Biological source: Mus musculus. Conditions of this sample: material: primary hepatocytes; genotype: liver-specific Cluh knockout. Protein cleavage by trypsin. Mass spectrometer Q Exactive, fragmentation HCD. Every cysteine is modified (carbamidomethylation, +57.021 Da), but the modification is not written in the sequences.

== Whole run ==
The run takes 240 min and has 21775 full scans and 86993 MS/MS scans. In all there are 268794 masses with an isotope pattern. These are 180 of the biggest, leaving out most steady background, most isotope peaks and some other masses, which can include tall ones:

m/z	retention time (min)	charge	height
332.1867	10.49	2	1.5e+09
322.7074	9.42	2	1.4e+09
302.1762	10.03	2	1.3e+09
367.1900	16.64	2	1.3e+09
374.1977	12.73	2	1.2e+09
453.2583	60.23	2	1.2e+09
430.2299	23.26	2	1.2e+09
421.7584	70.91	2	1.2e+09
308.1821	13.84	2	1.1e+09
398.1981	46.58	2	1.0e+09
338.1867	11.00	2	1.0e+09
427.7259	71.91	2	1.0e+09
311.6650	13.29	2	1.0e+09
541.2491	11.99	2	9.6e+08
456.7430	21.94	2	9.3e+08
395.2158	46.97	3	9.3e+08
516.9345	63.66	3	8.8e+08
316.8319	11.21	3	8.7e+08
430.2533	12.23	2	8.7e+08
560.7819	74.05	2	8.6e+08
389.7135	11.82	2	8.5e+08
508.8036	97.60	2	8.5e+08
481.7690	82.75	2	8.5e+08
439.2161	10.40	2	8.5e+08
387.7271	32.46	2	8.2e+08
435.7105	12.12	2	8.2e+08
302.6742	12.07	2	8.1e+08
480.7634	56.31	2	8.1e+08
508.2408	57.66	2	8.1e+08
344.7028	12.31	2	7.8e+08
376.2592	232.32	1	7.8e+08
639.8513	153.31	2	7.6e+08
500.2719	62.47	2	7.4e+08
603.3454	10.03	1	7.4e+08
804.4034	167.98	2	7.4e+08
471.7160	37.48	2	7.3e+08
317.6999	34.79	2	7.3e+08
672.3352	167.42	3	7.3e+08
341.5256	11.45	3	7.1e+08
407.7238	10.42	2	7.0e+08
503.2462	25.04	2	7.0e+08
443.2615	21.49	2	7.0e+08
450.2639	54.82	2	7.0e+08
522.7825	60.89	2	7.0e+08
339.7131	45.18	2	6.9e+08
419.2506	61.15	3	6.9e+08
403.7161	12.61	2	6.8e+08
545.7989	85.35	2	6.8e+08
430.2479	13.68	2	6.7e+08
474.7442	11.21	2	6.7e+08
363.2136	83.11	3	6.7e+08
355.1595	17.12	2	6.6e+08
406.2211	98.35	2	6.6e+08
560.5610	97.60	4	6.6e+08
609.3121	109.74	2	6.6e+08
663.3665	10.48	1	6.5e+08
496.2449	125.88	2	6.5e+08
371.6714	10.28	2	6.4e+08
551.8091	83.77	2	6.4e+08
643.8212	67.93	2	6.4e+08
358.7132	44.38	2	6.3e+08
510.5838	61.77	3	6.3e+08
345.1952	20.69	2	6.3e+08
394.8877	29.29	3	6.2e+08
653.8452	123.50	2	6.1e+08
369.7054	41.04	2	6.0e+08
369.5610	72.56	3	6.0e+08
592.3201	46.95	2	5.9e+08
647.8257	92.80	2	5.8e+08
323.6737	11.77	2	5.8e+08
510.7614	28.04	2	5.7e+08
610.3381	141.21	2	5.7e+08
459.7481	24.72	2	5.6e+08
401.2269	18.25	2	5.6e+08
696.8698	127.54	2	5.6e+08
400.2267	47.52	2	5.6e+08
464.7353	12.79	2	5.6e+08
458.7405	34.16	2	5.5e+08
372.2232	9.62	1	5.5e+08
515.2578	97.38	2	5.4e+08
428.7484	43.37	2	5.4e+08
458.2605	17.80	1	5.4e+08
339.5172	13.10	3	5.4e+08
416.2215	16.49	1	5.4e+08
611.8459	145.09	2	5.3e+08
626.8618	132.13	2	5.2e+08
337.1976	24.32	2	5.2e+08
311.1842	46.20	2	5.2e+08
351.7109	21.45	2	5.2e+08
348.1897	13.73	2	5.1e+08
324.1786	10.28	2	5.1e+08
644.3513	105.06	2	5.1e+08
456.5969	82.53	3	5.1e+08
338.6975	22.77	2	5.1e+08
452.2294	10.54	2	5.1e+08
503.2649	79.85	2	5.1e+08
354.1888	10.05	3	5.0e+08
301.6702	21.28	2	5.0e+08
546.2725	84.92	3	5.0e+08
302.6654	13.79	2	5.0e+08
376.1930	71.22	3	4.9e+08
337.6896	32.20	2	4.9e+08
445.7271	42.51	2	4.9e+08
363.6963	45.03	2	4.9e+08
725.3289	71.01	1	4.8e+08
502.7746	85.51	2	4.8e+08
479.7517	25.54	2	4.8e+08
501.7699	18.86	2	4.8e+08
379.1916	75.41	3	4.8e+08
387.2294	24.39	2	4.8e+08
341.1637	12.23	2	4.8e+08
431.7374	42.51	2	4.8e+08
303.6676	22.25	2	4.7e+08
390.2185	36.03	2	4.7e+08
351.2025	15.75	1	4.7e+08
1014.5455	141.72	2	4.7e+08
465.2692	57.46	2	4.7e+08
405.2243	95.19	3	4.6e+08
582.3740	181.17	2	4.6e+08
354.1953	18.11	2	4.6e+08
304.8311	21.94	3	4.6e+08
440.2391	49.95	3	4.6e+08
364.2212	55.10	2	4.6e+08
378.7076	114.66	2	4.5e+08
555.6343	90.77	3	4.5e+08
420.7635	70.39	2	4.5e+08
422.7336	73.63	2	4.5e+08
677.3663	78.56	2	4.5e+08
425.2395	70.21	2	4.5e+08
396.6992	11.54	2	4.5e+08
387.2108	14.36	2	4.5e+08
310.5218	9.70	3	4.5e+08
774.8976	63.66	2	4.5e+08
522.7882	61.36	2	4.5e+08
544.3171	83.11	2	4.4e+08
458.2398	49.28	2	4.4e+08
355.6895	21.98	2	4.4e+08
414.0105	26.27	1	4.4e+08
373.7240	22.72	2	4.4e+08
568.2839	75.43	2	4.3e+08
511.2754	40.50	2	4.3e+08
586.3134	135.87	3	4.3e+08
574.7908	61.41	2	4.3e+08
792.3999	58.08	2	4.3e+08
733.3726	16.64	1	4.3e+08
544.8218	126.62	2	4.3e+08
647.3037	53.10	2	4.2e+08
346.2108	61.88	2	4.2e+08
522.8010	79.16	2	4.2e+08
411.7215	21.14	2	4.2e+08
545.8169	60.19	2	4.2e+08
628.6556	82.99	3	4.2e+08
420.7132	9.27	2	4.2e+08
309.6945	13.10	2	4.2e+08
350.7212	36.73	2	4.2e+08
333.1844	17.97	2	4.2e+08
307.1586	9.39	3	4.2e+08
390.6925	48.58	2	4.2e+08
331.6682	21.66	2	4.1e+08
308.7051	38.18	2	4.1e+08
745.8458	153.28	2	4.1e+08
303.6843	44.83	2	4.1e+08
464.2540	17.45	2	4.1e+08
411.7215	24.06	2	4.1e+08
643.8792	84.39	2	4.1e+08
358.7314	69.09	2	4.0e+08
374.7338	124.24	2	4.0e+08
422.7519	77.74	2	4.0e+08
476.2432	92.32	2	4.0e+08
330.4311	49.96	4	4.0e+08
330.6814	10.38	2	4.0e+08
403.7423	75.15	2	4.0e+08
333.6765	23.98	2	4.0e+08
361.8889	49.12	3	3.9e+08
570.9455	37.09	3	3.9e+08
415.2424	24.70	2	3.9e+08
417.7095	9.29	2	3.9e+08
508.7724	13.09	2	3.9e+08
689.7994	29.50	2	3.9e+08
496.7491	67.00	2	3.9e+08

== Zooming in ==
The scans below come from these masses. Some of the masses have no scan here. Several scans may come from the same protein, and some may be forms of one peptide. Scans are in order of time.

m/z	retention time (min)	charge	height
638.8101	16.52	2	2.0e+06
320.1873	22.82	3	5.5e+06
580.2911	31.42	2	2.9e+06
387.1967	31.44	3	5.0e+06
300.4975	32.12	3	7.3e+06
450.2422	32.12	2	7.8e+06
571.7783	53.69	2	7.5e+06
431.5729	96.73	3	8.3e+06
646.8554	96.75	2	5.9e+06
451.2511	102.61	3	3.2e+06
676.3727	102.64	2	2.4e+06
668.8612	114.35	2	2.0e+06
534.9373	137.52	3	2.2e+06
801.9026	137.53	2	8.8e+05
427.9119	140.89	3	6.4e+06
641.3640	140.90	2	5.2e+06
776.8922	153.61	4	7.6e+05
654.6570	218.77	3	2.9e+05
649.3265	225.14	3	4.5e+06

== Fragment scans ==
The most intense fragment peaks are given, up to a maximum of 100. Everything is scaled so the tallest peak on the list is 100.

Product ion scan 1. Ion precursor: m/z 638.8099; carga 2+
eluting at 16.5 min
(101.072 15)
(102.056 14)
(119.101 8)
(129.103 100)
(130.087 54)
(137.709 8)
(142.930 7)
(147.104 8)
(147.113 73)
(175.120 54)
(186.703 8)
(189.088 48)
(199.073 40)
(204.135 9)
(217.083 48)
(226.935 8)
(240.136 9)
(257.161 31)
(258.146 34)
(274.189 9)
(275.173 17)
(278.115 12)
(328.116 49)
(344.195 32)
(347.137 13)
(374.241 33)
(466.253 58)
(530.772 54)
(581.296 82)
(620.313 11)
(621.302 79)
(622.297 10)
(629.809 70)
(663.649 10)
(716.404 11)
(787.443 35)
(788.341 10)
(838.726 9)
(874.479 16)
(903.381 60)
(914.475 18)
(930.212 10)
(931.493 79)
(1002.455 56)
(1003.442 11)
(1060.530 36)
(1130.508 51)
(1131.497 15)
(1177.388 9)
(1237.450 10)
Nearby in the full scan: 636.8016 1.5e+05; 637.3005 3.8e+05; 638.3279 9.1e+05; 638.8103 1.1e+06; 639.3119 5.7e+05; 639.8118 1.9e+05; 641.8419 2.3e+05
Rank 1: DTEGSAARDVQK
ID confidence: very high, 99%
Fragment ions:
- 129.103: y1-H2O
- 581.296: y11(2+)
- 931.493: y9
- 147.113: y1
- 629.809: prec-H2O(2+)
- 903.381: b9
- 466.253: y9(2+)
- 1002.455: b10
- 530.772: y10(2+)
- 130.087: y1-NH3
- 1130.508: b11
- 328.116: b3-H2O
- 189.088: a2
- 217.083: b2
- 199.073: b2-H2O
- 1060.530: y10
- 787.443: y7
- 258.146: y2-NH3
- 374.241: y3
- 257.161: y2-H2O
- 914.475: y9-NH3
- 275.173: y2
- 874.479: y8
- 101.072: Imm-Q
- 102.056: Imm-E
- 716.404: y6
- 788.341: b8

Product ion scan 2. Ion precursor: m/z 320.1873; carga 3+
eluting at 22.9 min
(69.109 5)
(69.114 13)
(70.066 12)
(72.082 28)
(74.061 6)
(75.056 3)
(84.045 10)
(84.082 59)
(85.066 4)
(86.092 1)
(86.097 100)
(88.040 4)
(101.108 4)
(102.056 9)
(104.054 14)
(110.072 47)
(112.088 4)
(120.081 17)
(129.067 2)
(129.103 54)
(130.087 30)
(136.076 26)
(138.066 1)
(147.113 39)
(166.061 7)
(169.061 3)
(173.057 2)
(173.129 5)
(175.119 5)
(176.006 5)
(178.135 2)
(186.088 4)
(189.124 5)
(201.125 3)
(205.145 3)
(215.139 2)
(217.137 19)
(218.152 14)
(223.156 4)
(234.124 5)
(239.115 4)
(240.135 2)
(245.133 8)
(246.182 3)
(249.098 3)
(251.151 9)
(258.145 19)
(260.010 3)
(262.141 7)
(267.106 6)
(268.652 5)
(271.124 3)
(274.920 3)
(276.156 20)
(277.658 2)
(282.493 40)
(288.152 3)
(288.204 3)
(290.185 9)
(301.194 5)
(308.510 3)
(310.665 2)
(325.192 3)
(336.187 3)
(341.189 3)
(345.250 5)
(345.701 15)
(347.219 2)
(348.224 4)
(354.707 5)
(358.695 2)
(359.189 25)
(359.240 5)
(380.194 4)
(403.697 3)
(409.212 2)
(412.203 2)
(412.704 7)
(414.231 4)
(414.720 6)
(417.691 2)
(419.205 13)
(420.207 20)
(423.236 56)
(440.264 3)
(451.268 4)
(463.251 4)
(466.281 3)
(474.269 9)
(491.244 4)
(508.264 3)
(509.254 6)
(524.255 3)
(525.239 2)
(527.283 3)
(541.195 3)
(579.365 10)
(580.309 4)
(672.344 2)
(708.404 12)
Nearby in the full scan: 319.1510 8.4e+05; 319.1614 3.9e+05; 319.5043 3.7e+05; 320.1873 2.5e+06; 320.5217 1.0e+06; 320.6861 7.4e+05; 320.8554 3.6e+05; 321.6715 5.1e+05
Rank 1: LHEIRYK
ID confidence: very high, 99%
Fragment ions:
- 86.097: Imm-L/I
- 84.082: Imm-K-NH3
- 423.236: y6(2+)
- 129.103: y1-H2O
- 110.072: Imm-H
- 282.493: y6(3+)
- 147.113: y1
- 130.087: y1-NH3
- 136.076: Imm-Y
- 345.701: y5-H2O(2+)
- 708.404: y5
- 579.365: y4
- 84.045: Imm-E-H2O
- 251.151: b2
- 102.056: Imm-E
- 290.185: y4(2+)
- 414.720: y6-NH3(2+)
- 74.061: y1(2+)
- 354.707: y5(2+)
- 414.231: y6-H2O(2+)
- 380.194: b3
- 101.108: Imm-K
- 112.088: Imm-R-NH3
- 223.156: a2
- 466.281: y3
- 325.192: b5(2+)

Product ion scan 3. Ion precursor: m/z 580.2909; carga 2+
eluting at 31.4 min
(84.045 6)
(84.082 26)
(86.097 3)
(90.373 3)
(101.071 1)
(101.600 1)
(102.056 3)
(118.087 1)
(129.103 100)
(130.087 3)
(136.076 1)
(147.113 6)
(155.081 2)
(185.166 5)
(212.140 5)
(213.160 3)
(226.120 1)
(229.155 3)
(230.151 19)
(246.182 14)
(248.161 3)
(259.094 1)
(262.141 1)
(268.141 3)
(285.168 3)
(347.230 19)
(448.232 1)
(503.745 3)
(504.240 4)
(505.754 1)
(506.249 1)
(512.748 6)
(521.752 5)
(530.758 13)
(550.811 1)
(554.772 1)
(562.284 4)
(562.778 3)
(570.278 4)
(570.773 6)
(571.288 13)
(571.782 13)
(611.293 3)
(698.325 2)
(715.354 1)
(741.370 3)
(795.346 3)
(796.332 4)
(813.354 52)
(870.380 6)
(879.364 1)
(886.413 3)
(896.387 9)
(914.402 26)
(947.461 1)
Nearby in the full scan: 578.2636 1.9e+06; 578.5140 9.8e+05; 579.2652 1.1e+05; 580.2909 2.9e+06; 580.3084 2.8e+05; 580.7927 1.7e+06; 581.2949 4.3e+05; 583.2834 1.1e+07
Rank 1: QRYYSDTKV
ID confidence: very high, 99%
Fragment ions:
- 813.354: b6
- 914.402: b7
- 84.082: Imm-K-NH3
- 347.230: y3
- 230.151: internal-TK
- 246.182: y2
- 571.288: prec-H2O(2+)
- 571.782: prec-NH3(2+)
- 896.387: b7-H2O
- 512.748: b8-H2O(2+)
- 84.045: Imm-Q-NH3
- 521.752: b8(2+)
- 212.140: internal-TK-H2O
- 796.332: b6-NH3
- 268.141: b2-NH3
- 795.346: b6-H2O
- 229.155: y2-NH3
- 285.168: b2
- 611.293: b4
- 886.413: a7
- 698.325: b5
- 448.232: b3
- 118.087: y1
- 101.071: a1
- 136.076: Imm-Y

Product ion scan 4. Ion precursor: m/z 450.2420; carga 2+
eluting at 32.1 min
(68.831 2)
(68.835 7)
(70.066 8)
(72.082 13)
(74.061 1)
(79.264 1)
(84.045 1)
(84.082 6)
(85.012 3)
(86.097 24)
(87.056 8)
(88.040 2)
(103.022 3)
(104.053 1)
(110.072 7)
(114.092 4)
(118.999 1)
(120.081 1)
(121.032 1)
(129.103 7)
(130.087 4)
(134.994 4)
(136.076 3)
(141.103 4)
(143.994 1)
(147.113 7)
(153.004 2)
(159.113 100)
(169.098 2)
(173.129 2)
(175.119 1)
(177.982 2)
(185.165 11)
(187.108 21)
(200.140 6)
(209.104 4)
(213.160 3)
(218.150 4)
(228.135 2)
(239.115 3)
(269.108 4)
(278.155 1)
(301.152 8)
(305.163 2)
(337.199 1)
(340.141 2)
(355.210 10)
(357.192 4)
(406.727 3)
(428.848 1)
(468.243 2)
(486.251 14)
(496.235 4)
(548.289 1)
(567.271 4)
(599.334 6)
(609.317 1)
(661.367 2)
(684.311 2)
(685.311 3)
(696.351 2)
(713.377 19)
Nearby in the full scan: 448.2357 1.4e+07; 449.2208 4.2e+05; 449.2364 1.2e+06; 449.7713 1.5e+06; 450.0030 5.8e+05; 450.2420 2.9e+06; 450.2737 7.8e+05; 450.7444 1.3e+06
Rank 1: SVNIMHAK
ID confidence: very high, 99%
Fragment ions:
- 159.113: a2
- 86.097: Imm-L/I
- 187.108: b2
- 713.377: y6
- 486.251: y4
- 72.082: Imm-V
- 355.210: y3
- 87.056: Imm-N
- 301.152: b3
- 129.103: y1-H2O
- 110.072: Imm-H
- 147.113: y1
- 200.140: y2-H2O
- 599.334: y5
- 84.082: Imm-K-NH3
- 130.087: y1-NH3
- 357.192: y6(2+)
- 496.235: internal-NIMH
- 218.150: y2
- 269.108: internal-MH
- 209.104: internal-HA
- 406.727: y7(2+)
- 468.243: y4-H2O
- 228.135: internal-NI
- 696.351: y6-NH3
- 169.098: b2-H2O
- 104.053: Imm-M
- 337.199: y3-H2O

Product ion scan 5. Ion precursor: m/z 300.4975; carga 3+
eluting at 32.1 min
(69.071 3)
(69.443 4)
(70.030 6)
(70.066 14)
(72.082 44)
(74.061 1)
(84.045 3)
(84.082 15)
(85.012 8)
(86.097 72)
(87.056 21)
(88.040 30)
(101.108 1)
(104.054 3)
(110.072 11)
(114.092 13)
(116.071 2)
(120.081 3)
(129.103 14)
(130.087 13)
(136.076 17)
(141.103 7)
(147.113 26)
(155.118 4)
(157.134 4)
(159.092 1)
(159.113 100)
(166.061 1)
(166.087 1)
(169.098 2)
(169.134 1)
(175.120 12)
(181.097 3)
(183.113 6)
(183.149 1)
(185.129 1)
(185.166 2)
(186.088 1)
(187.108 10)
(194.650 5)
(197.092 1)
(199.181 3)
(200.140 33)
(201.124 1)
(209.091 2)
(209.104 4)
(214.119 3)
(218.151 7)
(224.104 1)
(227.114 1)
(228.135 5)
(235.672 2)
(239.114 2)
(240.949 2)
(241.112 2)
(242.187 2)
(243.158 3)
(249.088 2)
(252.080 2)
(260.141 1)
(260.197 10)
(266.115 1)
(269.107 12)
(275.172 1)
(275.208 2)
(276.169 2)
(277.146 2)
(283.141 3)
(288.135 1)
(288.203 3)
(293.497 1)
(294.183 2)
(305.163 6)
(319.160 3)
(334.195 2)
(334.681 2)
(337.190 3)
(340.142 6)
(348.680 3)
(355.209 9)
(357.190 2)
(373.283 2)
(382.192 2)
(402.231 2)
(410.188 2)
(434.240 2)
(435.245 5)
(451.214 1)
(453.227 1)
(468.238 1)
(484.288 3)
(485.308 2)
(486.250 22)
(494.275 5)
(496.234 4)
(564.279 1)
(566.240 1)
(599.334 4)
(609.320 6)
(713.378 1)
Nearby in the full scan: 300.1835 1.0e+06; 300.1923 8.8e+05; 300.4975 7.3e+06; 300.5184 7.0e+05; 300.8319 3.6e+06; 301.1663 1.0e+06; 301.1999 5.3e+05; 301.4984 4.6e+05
Same neutral mass as scan 4, in a different charge state and at about the same time. Shared peaks include scan 4's b2, y1, y2, y3, y4, y5, y6 and y6(2+).
Rank 1: SVNIMHAK
ID confidence: very high, 99%
Fragment ions:
- 159.113: a2
- 86.097: Imm-L/I
- 72.082: Imm-V
- 200.140: y2-H2O
- 147.113: y1
- 486.250: y4
- 87.056: Imm-N
- 84.082: Imm-K-NH3
- 129.103: y1-H2O
- 130.087: y1-NH3
- 269.107: internal-MH
- 110.072: Imm-H
- 187.108: b2
- 355.209: y3
- 218.151: y2
- 340.142: internal-MHA
- 228.135: internal-NI
- 599.334: y5
- 209.104: internal-HA
- 496.234: internal-NIMH
- 104.054: Imm-M
- 214.119: internal-VN
- 283.141: b3-H2O
- 348.680: y6-NH3(2+)
- 169.098: b2-H2O
- 382.192: internal-IMH
- 357.190: y6(2+)
- 241.112: internal-MH-CO
- 101.108: Imm-K
- 201.124: y2-NH3
- 713.378: y6
- 468.238: y4-H2O
- 74.061: y1(2+)
- 453.227: internal-IMHA

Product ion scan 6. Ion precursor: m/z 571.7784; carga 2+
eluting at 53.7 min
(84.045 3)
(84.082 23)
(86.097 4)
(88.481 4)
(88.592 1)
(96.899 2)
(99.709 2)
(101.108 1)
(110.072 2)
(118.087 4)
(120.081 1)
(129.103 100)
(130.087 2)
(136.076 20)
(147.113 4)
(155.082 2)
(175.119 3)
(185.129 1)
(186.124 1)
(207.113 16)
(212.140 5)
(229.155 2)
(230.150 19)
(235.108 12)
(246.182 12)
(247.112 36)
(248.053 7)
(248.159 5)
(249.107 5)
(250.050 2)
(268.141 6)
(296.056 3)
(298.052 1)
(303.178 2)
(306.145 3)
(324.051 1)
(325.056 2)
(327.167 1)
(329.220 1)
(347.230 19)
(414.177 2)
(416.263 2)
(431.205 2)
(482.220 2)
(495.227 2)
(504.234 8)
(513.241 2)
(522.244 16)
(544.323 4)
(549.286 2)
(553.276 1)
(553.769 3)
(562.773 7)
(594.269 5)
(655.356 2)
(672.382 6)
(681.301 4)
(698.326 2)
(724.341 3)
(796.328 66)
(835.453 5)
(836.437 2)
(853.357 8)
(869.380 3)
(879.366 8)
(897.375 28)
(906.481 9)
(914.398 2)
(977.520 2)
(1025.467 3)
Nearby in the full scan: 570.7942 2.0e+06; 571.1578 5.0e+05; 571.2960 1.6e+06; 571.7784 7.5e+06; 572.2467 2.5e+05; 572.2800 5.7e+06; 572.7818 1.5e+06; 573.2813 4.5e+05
Relative to scan 3, this peptide measures about 17.02 Da lighter. Shared peaks include scan 3's y1, y2 and y3. Moved by the same mass: scan 3's b2 to 268.141, b3 to 431.205, b4 to 594.269, b5 to 681.301, b6 to 796.328.
Rank 1: (pyro)-QRYYSDTKV
ID confidence: very high, 99%
Fragment ions:
- 796.328: b6
- 897.375: b7
- 84.082: Imm-K-NH3
- 136.076: Imm-Y
- 347.230: y3
- 246.182: y2
- 504.234: b8-H2O(2+)
- 879.366: b7-H2O
- 562.773: prec-H2O(2+)
- 268.141: b2
- 594.269: b4
- 118.087: y1
- 681.301: b5
- 1025.467: b8
- 84.045: a1
- 869.380: a7
- 414.177: b3-NH3
- 229.155: y2-NH3
- 513.241: b8(2+)
- 549.286: y5
- 431.205: b3
- 329.220: y3-H2O
- 101.108: Imm-K
Another precursor seems to contribute: YAAYQQLQR [z=2] - y1 175.119, b2 235.108, y2 303.178, b3 306.145, y3 416.263, y4 544.323, y5 672.382, y7 906.481, y8 977.520

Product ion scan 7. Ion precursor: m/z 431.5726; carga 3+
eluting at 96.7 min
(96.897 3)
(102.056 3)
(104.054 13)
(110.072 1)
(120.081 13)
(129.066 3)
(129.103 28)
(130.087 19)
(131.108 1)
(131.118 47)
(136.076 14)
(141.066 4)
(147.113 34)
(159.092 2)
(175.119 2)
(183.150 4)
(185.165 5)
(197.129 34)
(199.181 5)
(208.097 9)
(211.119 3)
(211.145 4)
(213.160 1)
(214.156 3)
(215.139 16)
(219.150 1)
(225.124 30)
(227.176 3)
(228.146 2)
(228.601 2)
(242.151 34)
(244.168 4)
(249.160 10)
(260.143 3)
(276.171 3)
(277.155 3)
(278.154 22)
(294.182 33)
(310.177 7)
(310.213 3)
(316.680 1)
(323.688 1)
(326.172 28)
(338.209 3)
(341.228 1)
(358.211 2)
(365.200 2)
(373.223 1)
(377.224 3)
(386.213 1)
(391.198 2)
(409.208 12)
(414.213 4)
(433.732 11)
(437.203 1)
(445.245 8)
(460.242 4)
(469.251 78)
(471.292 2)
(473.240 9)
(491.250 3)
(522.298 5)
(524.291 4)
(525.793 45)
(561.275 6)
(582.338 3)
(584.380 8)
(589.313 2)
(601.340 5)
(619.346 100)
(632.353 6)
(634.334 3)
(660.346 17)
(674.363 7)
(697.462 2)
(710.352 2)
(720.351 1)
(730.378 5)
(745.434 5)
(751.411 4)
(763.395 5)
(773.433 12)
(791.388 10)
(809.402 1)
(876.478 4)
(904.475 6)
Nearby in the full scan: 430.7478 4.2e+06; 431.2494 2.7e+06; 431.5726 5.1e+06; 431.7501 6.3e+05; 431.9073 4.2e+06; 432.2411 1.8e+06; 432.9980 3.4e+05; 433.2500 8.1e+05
Rank 1: ELIARGEFVMK
ID confidence: very high, 99%
Fragment ions:
- 469.251: y8(2+)
- 525.793: y9(2+)
- 147.113: y1
- 225.124: b2-H2O
- 129.103: y1-H2O
- 278.154: y2
- 130.087: y1-NH3
- 215.139: a2
- 120.081: Imm-F
- 104.054: Imm-M
- 433.732: y7(2+)
- 524.291: y4
- 751.411: b7-H2O
- 414.213: internal-ARGE
- 460.242: y8-H2O(2+)
- 338.209: b3-H2O
- 377.224: y3
- 260.143: y2-H2O
- 102.056: a1
- 582.338: y10(2+)
- 710.352: y6
- 341.228: internal-IAR

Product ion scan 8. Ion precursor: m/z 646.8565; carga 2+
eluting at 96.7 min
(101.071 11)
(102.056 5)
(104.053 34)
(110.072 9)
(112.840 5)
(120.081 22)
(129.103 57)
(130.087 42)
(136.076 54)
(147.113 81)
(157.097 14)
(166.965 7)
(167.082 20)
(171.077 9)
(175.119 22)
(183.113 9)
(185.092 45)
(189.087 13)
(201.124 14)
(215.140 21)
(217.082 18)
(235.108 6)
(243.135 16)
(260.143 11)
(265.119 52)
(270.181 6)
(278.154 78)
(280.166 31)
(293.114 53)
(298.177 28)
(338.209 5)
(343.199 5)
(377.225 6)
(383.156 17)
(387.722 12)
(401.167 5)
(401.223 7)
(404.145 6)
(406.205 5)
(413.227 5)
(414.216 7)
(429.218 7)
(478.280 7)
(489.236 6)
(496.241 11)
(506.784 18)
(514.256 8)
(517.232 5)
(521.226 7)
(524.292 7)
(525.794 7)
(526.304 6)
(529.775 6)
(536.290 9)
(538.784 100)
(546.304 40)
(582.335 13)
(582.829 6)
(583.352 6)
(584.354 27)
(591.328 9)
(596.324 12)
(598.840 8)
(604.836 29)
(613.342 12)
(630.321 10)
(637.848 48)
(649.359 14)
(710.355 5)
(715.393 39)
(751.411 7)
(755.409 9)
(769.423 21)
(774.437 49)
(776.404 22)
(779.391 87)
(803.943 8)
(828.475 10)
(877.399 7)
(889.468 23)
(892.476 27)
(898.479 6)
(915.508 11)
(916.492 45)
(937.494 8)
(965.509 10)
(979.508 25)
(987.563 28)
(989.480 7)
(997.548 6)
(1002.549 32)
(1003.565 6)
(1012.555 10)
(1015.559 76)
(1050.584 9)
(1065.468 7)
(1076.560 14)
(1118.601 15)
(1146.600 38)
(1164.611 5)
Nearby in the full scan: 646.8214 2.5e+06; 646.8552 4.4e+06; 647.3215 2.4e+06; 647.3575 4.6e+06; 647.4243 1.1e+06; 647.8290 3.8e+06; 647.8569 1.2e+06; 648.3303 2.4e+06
Same neutral mass as scan 7, in a different charge state and at about the same time. Shared peaks include that scan's y1, y2, y3, y4, y6, y9(2+) and y10(2+).
Rank 1: ELIARGEFVMK
ID confidence: very high, 99%
Fragment ions:
- 147.113: y1
- 278.154: y2
- 1015.559: b9
- 129.103: y1-H2O
- 637.848: prec-H2O(2+)
- 916.492: b8
- 130.087: y1-NH3
- 1146.600: b10
- 104.053: Imm-M
- 987.563: a9
- 120.081: Imm-F
- 215.140: a2
- 769.423: b7
- 243.135: b2
- 1118.601: a10
- 582.335: y10(2+)
- 260.143: y2-H2O
- 1050.584: y9
- 937.494: y8
- 524.292: y4
- 751.411: b7-H2O
- 525.794: y9(2+)
- 583.352: b5
- 377.225: y3
- 997.548: b9-H2O
- 898.479: b8-H2O
- 710.355: y6
- 102.056: a1
- 338.209: b3-H2O
Another precursor seems to contribute: TDPSIMGGM(ox)IVR [z=2] - y1 175.119, b2 217.082, b4 401.167, b5 514.256, y5 591.328, y7 779.391, y8 892.476, y9 979.508, y10 1076.560

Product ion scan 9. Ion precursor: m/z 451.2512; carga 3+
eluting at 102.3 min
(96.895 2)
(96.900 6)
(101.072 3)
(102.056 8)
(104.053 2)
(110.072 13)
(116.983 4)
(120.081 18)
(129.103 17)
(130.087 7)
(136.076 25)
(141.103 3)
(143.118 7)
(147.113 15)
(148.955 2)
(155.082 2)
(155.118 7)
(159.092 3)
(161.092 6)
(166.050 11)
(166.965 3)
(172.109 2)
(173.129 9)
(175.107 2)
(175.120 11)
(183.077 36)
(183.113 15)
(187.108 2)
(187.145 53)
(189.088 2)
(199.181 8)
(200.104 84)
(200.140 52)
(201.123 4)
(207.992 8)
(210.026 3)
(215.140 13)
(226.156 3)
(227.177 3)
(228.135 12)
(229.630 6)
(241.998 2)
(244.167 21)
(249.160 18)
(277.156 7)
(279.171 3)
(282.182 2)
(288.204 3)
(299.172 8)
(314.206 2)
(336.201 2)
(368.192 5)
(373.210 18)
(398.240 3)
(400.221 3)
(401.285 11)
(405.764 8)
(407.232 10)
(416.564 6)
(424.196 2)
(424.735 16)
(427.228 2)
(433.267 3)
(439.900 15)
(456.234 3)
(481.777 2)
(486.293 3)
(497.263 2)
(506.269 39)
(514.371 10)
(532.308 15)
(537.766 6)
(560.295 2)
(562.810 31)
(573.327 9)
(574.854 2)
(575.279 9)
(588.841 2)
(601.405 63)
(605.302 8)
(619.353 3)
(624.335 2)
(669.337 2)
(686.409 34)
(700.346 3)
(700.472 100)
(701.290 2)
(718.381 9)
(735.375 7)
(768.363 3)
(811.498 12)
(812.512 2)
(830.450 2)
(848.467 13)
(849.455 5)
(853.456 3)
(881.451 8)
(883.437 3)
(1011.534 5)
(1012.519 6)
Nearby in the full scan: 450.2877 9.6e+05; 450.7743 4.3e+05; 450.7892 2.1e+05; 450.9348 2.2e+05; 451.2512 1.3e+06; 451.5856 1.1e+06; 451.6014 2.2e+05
Rank 1: NLLYLGRDYPK
ID confidence: very high, 99%
Fragment ions:
- 200.140: a2
- 506.269: y8(2+)
- 562.810: y9(2+)
- 136.076: Imm-Y
- 244.167: y2
- 129.103: y1-H2O
- 424.735: y7(2+)
- 147.113: y1
- 848.467: y7
- 228.135: b2
- 407.232: y3
- 735.375: y6
- 130.087: y1-NH3
- 368.192: y6(2+)
- 1011.534: y8
- 619.353: y10(2+)
- 226.156: y2-H2O
- 830.450: y7-H2O
- 497.263: y8-H2O(2+)
Another precursor seems to contribute: AQVSLLIR [z=2] - y1 175.120, b2 200.104, y2 288.204, b3 299.172, y3 401.285, y4 514.371, y5 601.405, y6 700.472

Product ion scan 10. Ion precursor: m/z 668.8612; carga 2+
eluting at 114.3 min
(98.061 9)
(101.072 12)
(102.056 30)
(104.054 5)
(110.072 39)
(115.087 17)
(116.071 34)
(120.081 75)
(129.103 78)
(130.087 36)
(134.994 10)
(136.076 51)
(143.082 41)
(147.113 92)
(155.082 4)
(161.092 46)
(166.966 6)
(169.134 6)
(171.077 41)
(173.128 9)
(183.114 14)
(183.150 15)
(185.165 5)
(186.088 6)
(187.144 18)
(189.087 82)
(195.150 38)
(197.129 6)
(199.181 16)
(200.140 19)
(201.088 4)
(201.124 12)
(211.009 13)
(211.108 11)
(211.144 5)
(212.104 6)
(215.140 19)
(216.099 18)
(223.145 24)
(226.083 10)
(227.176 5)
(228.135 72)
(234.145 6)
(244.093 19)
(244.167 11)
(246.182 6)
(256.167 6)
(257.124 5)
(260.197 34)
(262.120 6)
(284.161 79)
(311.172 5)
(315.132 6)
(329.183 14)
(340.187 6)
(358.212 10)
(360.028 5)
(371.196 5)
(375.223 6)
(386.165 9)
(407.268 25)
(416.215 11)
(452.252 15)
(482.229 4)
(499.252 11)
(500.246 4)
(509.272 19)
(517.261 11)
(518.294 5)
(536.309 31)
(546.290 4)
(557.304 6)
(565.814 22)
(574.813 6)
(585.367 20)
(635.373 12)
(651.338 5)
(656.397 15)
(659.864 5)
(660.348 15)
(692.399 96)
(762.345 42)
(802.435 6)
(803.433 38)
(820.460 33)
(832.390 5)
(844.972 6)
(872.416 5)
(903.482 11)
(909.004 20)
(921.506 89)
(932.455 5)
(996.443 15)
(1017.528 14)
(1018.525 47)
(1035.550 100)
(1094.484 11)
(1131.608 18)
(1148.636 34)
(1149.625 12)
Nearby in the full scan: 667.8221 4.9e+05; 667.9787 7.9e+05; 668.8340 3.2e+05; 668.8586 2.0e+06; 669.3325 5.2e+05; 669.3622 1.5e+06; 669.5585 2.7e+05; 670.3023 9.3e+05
Rank 1: STLNTQGVEFLK
ID confidence: very high, 99%
Fragment ions:
- 1035.550: y9
- 692.399: y6
- 147.113: y1
- 921.506: y8
- 189.087: b2
- 284.161: b3-H2O
- 129.103: y1-H2O
- 120.081: Imm-F
- 228.135: internal-LN
- 1018.525: y9-NH3
- 161.092: a2
- 171.077: b2-H2O
- 803.433: y7-NH3
- 130.087: y1-NH3
- 260.197: y2
- 1148.636: y10
- 820.460: y7
- 536.309: y4
- 102.056: Imm-E
- 407.268: y3
- 565.814: y10-H2O(2+)
- 200.140: internal-LN-CO
- 509.272: y9-H2O(2+)
- 215.140: internal-TL
- 216.099: internal-NT
- 1131.608: y10-NH3
- 187.144: internal-TL-CO
- 660.348: prec-NH3(2+)
- 452.252: y8-H2O(2+)
- 329.183: internal-TLN
- 635.373: y5
- 101.072: Imm-Q
- 499.252: b5-H2O
- 517.261: b5
- 416.215: b4
- 186.088: internal-QG
- 197.129: internal-TL-H2O
- 311.172: internal-TLN-H2O
- 518.294: y4-H2O

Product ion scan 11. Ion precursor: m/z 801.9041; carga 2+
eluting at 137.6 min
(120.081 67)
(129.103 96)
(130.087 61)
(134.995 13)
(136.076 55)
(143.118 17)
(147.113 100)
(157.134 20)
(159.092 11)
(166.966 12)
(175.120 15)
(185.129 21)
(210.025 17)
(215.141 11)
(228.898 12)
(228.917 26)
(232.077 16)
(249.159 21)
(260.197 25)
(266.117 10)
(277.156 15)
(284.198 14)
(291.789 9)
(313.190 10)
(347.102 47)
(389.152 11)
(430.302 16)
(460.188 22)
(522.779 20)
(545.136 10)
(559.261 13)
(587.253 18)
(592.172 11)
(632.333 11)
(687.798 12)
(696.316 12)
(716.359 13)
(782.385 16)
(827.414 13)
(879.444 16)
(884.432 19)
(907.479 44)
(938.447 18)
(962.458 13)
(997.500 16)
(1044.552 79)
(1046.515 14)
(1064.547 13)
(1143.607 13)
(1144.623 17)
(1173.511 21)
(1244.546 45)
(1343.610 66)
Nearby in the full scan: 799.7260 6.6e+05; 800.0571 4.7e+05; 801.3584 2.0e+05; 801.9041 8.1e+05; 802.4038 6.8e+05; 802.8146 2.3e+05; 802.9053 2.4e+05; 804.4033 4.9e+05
Rank 1: ACDLVHNFTDAVIK
ID confidence: very high, 99%
Fragment ions:
- 147.113: y1
- 129.103: y1-H2O
- 1044.552: y9
- 120.081: Imm-F
- 1343.610: b12
- 130.087: y1-NH3
- 347.102: b3
- 1244.546: b11
- 907.479: y8
- 260.197: y2
- 460.188: b4
- 1173.511: b10
- 522.779: y9(2+)
- 587.253: b10(2+)
- 430.302: y4
- 232.077: b2
- 284.198: internal-AVI
- 1143.607: y10
- 559.261: b5
- 696.316: b6
- 389.152: internal-CDL

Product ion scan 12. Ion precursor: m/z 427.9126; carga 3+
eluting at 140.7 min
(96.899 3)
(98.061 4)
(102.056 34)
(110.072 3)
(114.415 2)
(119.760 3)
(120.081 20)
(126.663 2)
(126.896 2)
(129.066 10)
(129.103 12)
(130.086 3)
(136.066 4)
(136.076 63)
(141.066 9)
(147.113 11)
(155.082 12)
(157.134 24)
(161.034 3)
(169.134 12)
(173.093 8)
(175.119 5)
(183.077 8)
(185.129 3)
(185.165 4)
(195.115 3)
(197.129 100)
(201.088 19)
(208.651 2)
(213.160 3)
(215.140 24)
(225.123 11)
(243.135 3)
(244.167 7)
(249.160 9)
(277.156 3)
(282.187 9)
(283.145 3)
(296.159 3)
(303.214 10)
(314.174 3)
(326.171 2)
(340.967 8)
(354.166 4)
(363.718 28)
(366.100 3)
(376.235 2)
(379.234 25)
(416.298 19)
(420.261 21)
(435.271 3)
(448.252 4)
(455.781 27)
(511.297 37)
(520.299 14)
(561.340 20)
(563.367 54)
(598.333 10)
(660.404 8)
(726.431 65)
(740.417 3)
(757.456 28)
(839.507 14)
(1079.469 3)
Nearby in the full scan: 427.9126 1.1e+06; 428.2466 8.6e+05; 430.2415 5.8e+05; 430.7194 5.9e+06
Rank 1: ELEALYFLRK
ID confidence: very high, 99%
Fragment ions:
- 726.431: y5
- 136.076: Imm-Y
- 563.367: y4
- 511.297: y8-H2O(2+)
- 102.056: a1
- 363.718: y5(2+)
- 455.781: y7(2+)
- 215.140: a2
- 157.134: internal-AL-CO
- 420.261: y6(2+)
- 120.081: Imm-F
- 201.088: internal-EA
- 416.298: y3
- 520.299: y8(2+)
- 839.507: y6
- 129.103: y1-H2O
- 147.113: y1
- 225.123: b2-H2O
- 303.214: y2
- 249.160: internal-LY-CO
- 282.187: y4(2+)
- 173.093: internal-EA-CO
- 183.077: internal-EA-H2O
- 354.166: b3-H2O
- 277.156: internal-LY
- 243.135: b2
- 130.086: y1-NH3
- 185.129: internal-AL
- 296.159: internal-LEA-H2O
- 314.174: internal-LEA
- 208.651: y3(2+)

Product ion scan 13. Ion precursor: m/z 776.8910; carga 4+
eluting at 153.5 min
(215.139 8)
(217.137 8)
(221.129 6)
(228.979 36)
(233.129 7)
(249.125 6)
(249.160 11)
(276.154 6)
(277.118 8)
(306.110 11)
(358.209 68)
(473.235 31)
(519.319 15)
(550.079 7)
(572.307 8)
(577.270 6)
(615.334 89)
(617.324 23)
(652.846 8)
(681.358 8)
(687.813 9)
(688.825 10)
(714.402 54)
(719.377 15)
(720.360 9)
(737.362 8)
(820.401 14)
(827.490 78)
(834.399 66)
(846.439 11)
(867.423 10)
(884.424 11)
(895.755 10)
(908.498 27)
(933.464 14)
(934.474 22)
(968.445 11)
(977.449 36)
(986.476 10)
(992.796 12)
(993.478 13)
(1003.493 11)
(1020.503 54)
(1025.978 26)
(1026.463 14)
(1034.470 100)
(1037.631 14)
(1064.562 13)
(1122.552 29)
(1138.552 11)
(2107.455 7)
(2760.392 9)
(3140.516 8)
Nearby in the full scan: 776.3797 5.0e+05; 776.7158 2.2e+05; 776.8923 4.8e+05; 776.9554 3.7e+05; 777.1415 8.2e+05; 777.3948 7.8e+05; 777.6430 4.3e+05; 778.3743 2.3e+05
Rank 1: YLRFTQVDDNKEEEGENPLLVPLEEK
ID confidence: high, 90%
Fragment ions:
- 1034.470: b17(2+)
- 615.334: y5
- 827.490: y7
- 714.402: y6
- 977.449: b16(2+)
- 908.498: b7
- 519.319: y9(2+)
- 1037.631: y9
- 968.445: b16-H2O(2+)
- 1138.552: b9
- 884.424: b14(2+)
- 249.160: a2
- 249.125: internal-FT
- 276.154: y2
- 221.129: internal-FT-CO

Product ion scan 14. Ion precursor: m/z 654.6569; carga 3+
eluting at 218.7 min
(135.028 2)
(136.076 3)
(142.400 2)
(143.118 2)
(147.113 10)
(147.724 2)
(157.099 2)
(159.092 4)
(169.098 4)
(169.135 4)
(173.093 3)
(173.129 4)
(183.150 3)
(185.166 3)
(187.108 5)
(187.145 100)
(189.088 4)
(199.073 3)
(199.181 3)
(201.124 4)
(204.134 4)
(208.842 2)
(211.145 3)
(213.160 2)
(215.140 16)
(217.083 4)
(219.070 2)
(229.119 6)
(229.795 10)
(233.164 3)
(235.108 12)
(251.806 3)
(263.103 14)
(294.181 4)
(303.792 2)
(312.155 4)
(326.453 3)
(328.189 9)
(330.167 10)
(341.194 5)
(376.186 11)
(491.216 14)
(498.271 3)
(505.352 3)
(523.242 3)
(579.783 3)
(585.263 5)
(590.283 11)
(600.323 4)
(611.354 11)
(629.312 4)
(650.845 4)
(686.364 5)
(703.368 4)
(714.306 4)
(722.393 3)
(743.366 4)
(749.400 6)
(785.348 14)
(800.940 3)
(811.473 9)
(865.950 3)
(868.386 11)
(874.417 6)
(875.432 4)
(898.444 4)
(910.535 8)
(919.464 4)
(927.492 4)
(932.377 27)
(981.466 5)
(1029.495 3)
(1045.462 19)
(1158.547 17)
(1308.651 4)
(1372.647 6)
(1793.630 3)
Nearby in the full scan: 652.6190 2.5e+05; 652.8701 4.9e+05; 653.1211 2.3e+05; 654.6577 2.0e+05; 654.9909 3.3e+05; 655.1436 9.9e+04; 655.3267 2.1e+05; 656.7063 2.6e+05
Rank 1: TLDFIDVLLM(ox)AEDEHGK
ID confidence: very high, 99%
Fragment ions:
- 187.145: a2
- 932.377: y8
- 1045.462: y9
- 1158.547: y10
- 215.140: b2
- 491.216: internal-DFID
- 785.348: y7
- 263.103: internal-DF
- 235.108: internal-DF-CO
- 376.186: internal-LDF
- 868.386: y8-CH4SO
- 147.113: y1
- 330.167: b3
- 328.189: internal-IDV
- 229.119: internal-LD
- 874.417: y15(2+)
- 1372.647: y12
- 981.466: y9-CH4SO
- 341.194: y3
- 585.263: y5
- 187.108: y2-NH3
- 201.124: internal-LD-CO
- 204.134: y2
- 743.366: y13(2+)
- 714.306: y6
- 1308.651: y12-CH4SO
- 312.155: b3-H2O
- 629.312: y11(2+)
- 185.166: internal-VL-CO
- 523.242: y9(2+)
- 579.783: y10(2+)
- 213.160: internal-VL

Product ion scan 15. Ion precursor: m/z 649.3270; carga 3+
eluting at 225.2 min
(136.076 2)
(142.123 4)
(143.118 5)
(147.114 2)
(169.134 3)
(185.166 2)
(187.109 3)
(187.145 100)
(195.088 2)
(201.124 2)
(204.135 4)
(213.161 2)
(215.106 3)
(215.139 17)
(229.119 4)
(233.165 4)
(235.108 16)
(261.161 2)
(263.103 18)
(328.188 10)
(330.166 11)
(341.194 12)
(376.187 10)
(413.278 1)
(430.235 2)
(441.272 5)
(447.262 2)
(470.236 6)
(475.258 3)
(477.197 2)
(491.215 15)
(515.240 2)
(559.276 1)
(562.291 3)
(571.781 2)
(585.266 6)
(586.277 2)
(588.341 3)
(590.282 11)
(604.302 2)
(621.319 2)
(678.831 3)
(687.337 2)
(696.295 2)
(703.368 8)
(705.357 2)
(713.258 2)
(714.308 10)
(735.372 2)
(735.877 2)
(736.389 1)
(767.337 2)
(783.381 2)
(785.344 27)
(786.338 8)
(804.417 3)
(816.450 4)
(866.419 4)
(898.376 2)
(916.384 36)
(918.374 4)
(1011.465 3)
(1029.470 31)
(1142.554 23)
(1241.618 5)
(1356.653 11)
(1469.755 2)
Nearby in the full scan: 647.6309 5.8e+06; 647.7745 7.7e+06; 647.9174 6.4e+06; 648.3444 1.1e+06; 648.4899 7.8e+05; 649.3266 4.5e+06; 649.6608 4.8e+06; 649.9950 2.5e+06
Against scan 14, the neutral mass is about 15.99 Da lighter. The peaks in common include scan 14's b2, b3, y1, y2, y3, y5, y6 and y7. Moved by the same mass, divided by the ion's charge: scan 14's y8 to 916.384, y9 to 1029.470, y9(2+) to 515.240, y10 to 1142.554, y10(2+) to 571.781.
Rank 1: TLDFIDVLLMAEDEHGK
ID confidence: very high, 99%
Fragment ions:
- 187.145: a2
- 916.384: y8
- 1029.470: y9
- 785.344: y7
- 1142.554: y10
- 263.103: internal-DF
- 215.139: b2
- 235.108: internal-DF-CO
- 491.215: internal-DFID
- 341.194: y3
- 330.166: b3
- 1356.653: y12
- 714.308: y6
- 376.187: internal-LDF
- 328.188: internal-IDV
- 470.236: y4
- 585.266: y5
- 1241.618: y11
- 441.272: internal-IDVL
- 204.135: y2
- 229.119: internal-LD
- 233.165: internal-FI-CO
- 866.419: y15(2+)
- 475.258: internal-FIDV
- 187.109: y2-NH3
- 804.417: b7
- 1011.465: y9-H2O
- 678.831: y12(2+)
- 898.376: y8-H2O
- 735.877: y13(2+) iso1
- 195.088: internal-HG
- 696.295: y6-H2O
- 735.372: y13(2+)
- 213.161: internal-VL
- 201.124: internal-LD-CO
- 515.240: y9(2+)
- 767.337: y7-H2O
- 571.781: y10(2+)
- 261.161: internal-FI
- 687.337: b6-H2O
- 185.166: internal-VL-CO
- 621.319: y11(2+)
- 147.114: y1

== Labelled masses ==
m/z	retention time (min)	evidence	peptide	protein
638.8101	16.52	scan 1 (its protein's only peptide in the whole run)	DTEGSAARDVQK	Ints4 (rests on one peptide)
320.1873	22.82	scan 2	LHEIRYK	Ca14
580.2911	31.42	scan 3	QRYYSDTKV	Etfrf1
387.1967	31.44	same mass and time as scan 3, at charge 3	QRYYSDTKV	Etfrf1
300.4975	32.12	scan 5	SVNIMHAK	Cyp4f13
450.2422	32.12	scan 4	SVNIMHAK	Cyp4f13
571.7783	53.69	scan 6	(pyro)-QRYYSDTKV	Etfrf1
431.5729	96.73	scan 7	ELIARGEFVMK	Etfrf1
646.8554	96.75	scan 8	ELIARGEFVMK	Etfrf1
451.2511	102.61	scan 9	NLLYLGRDYPK	Etfrf1
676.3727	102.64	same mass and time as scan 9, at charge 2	NLLYLGRDYPK	Etfrf1
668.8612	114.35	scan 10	STLNTQGVEFLK	Cyp4f13
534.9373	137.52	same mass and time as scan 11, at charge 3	ACDLVHNFTDAVIK	Cyp4f13
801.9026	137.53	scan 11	ACDLVHNFTDAVIK	Cyp4f13
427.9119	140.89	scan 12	ELEALYFLRK	Etfrf1
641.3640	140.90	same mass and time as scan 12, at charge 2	ELEALYFLRK	Etfrf1
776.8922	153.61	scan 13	YLRFTQVDDNKEEEGENPLLVPLEEK	Ftsj3
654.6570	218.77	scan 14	TLDFIDVLLM(ox)AEDEHGK	Cyp4f13
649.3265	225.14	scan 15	TLDFIDVLLMAEDEHGK	Cyp4f13

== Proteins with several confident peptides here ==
- Scans 3, 6, 7, 8, 9 and 12: 4 peptides of Electron transfer flavoprotein regulatory factor 1 (Etfrf1, Q91V16). These scans cover residues 15-25, 52-72 and 78-86 of its 86 residues.
- Scans 4, 5, 10, 11, 14 and 15: 4 peptides of Cytochrome P450 CYP4F13 (Cyp4f13, Q99N19). These scans cover residues 170-177, 259-272, 276-287 and 294-310 of its 523 residues.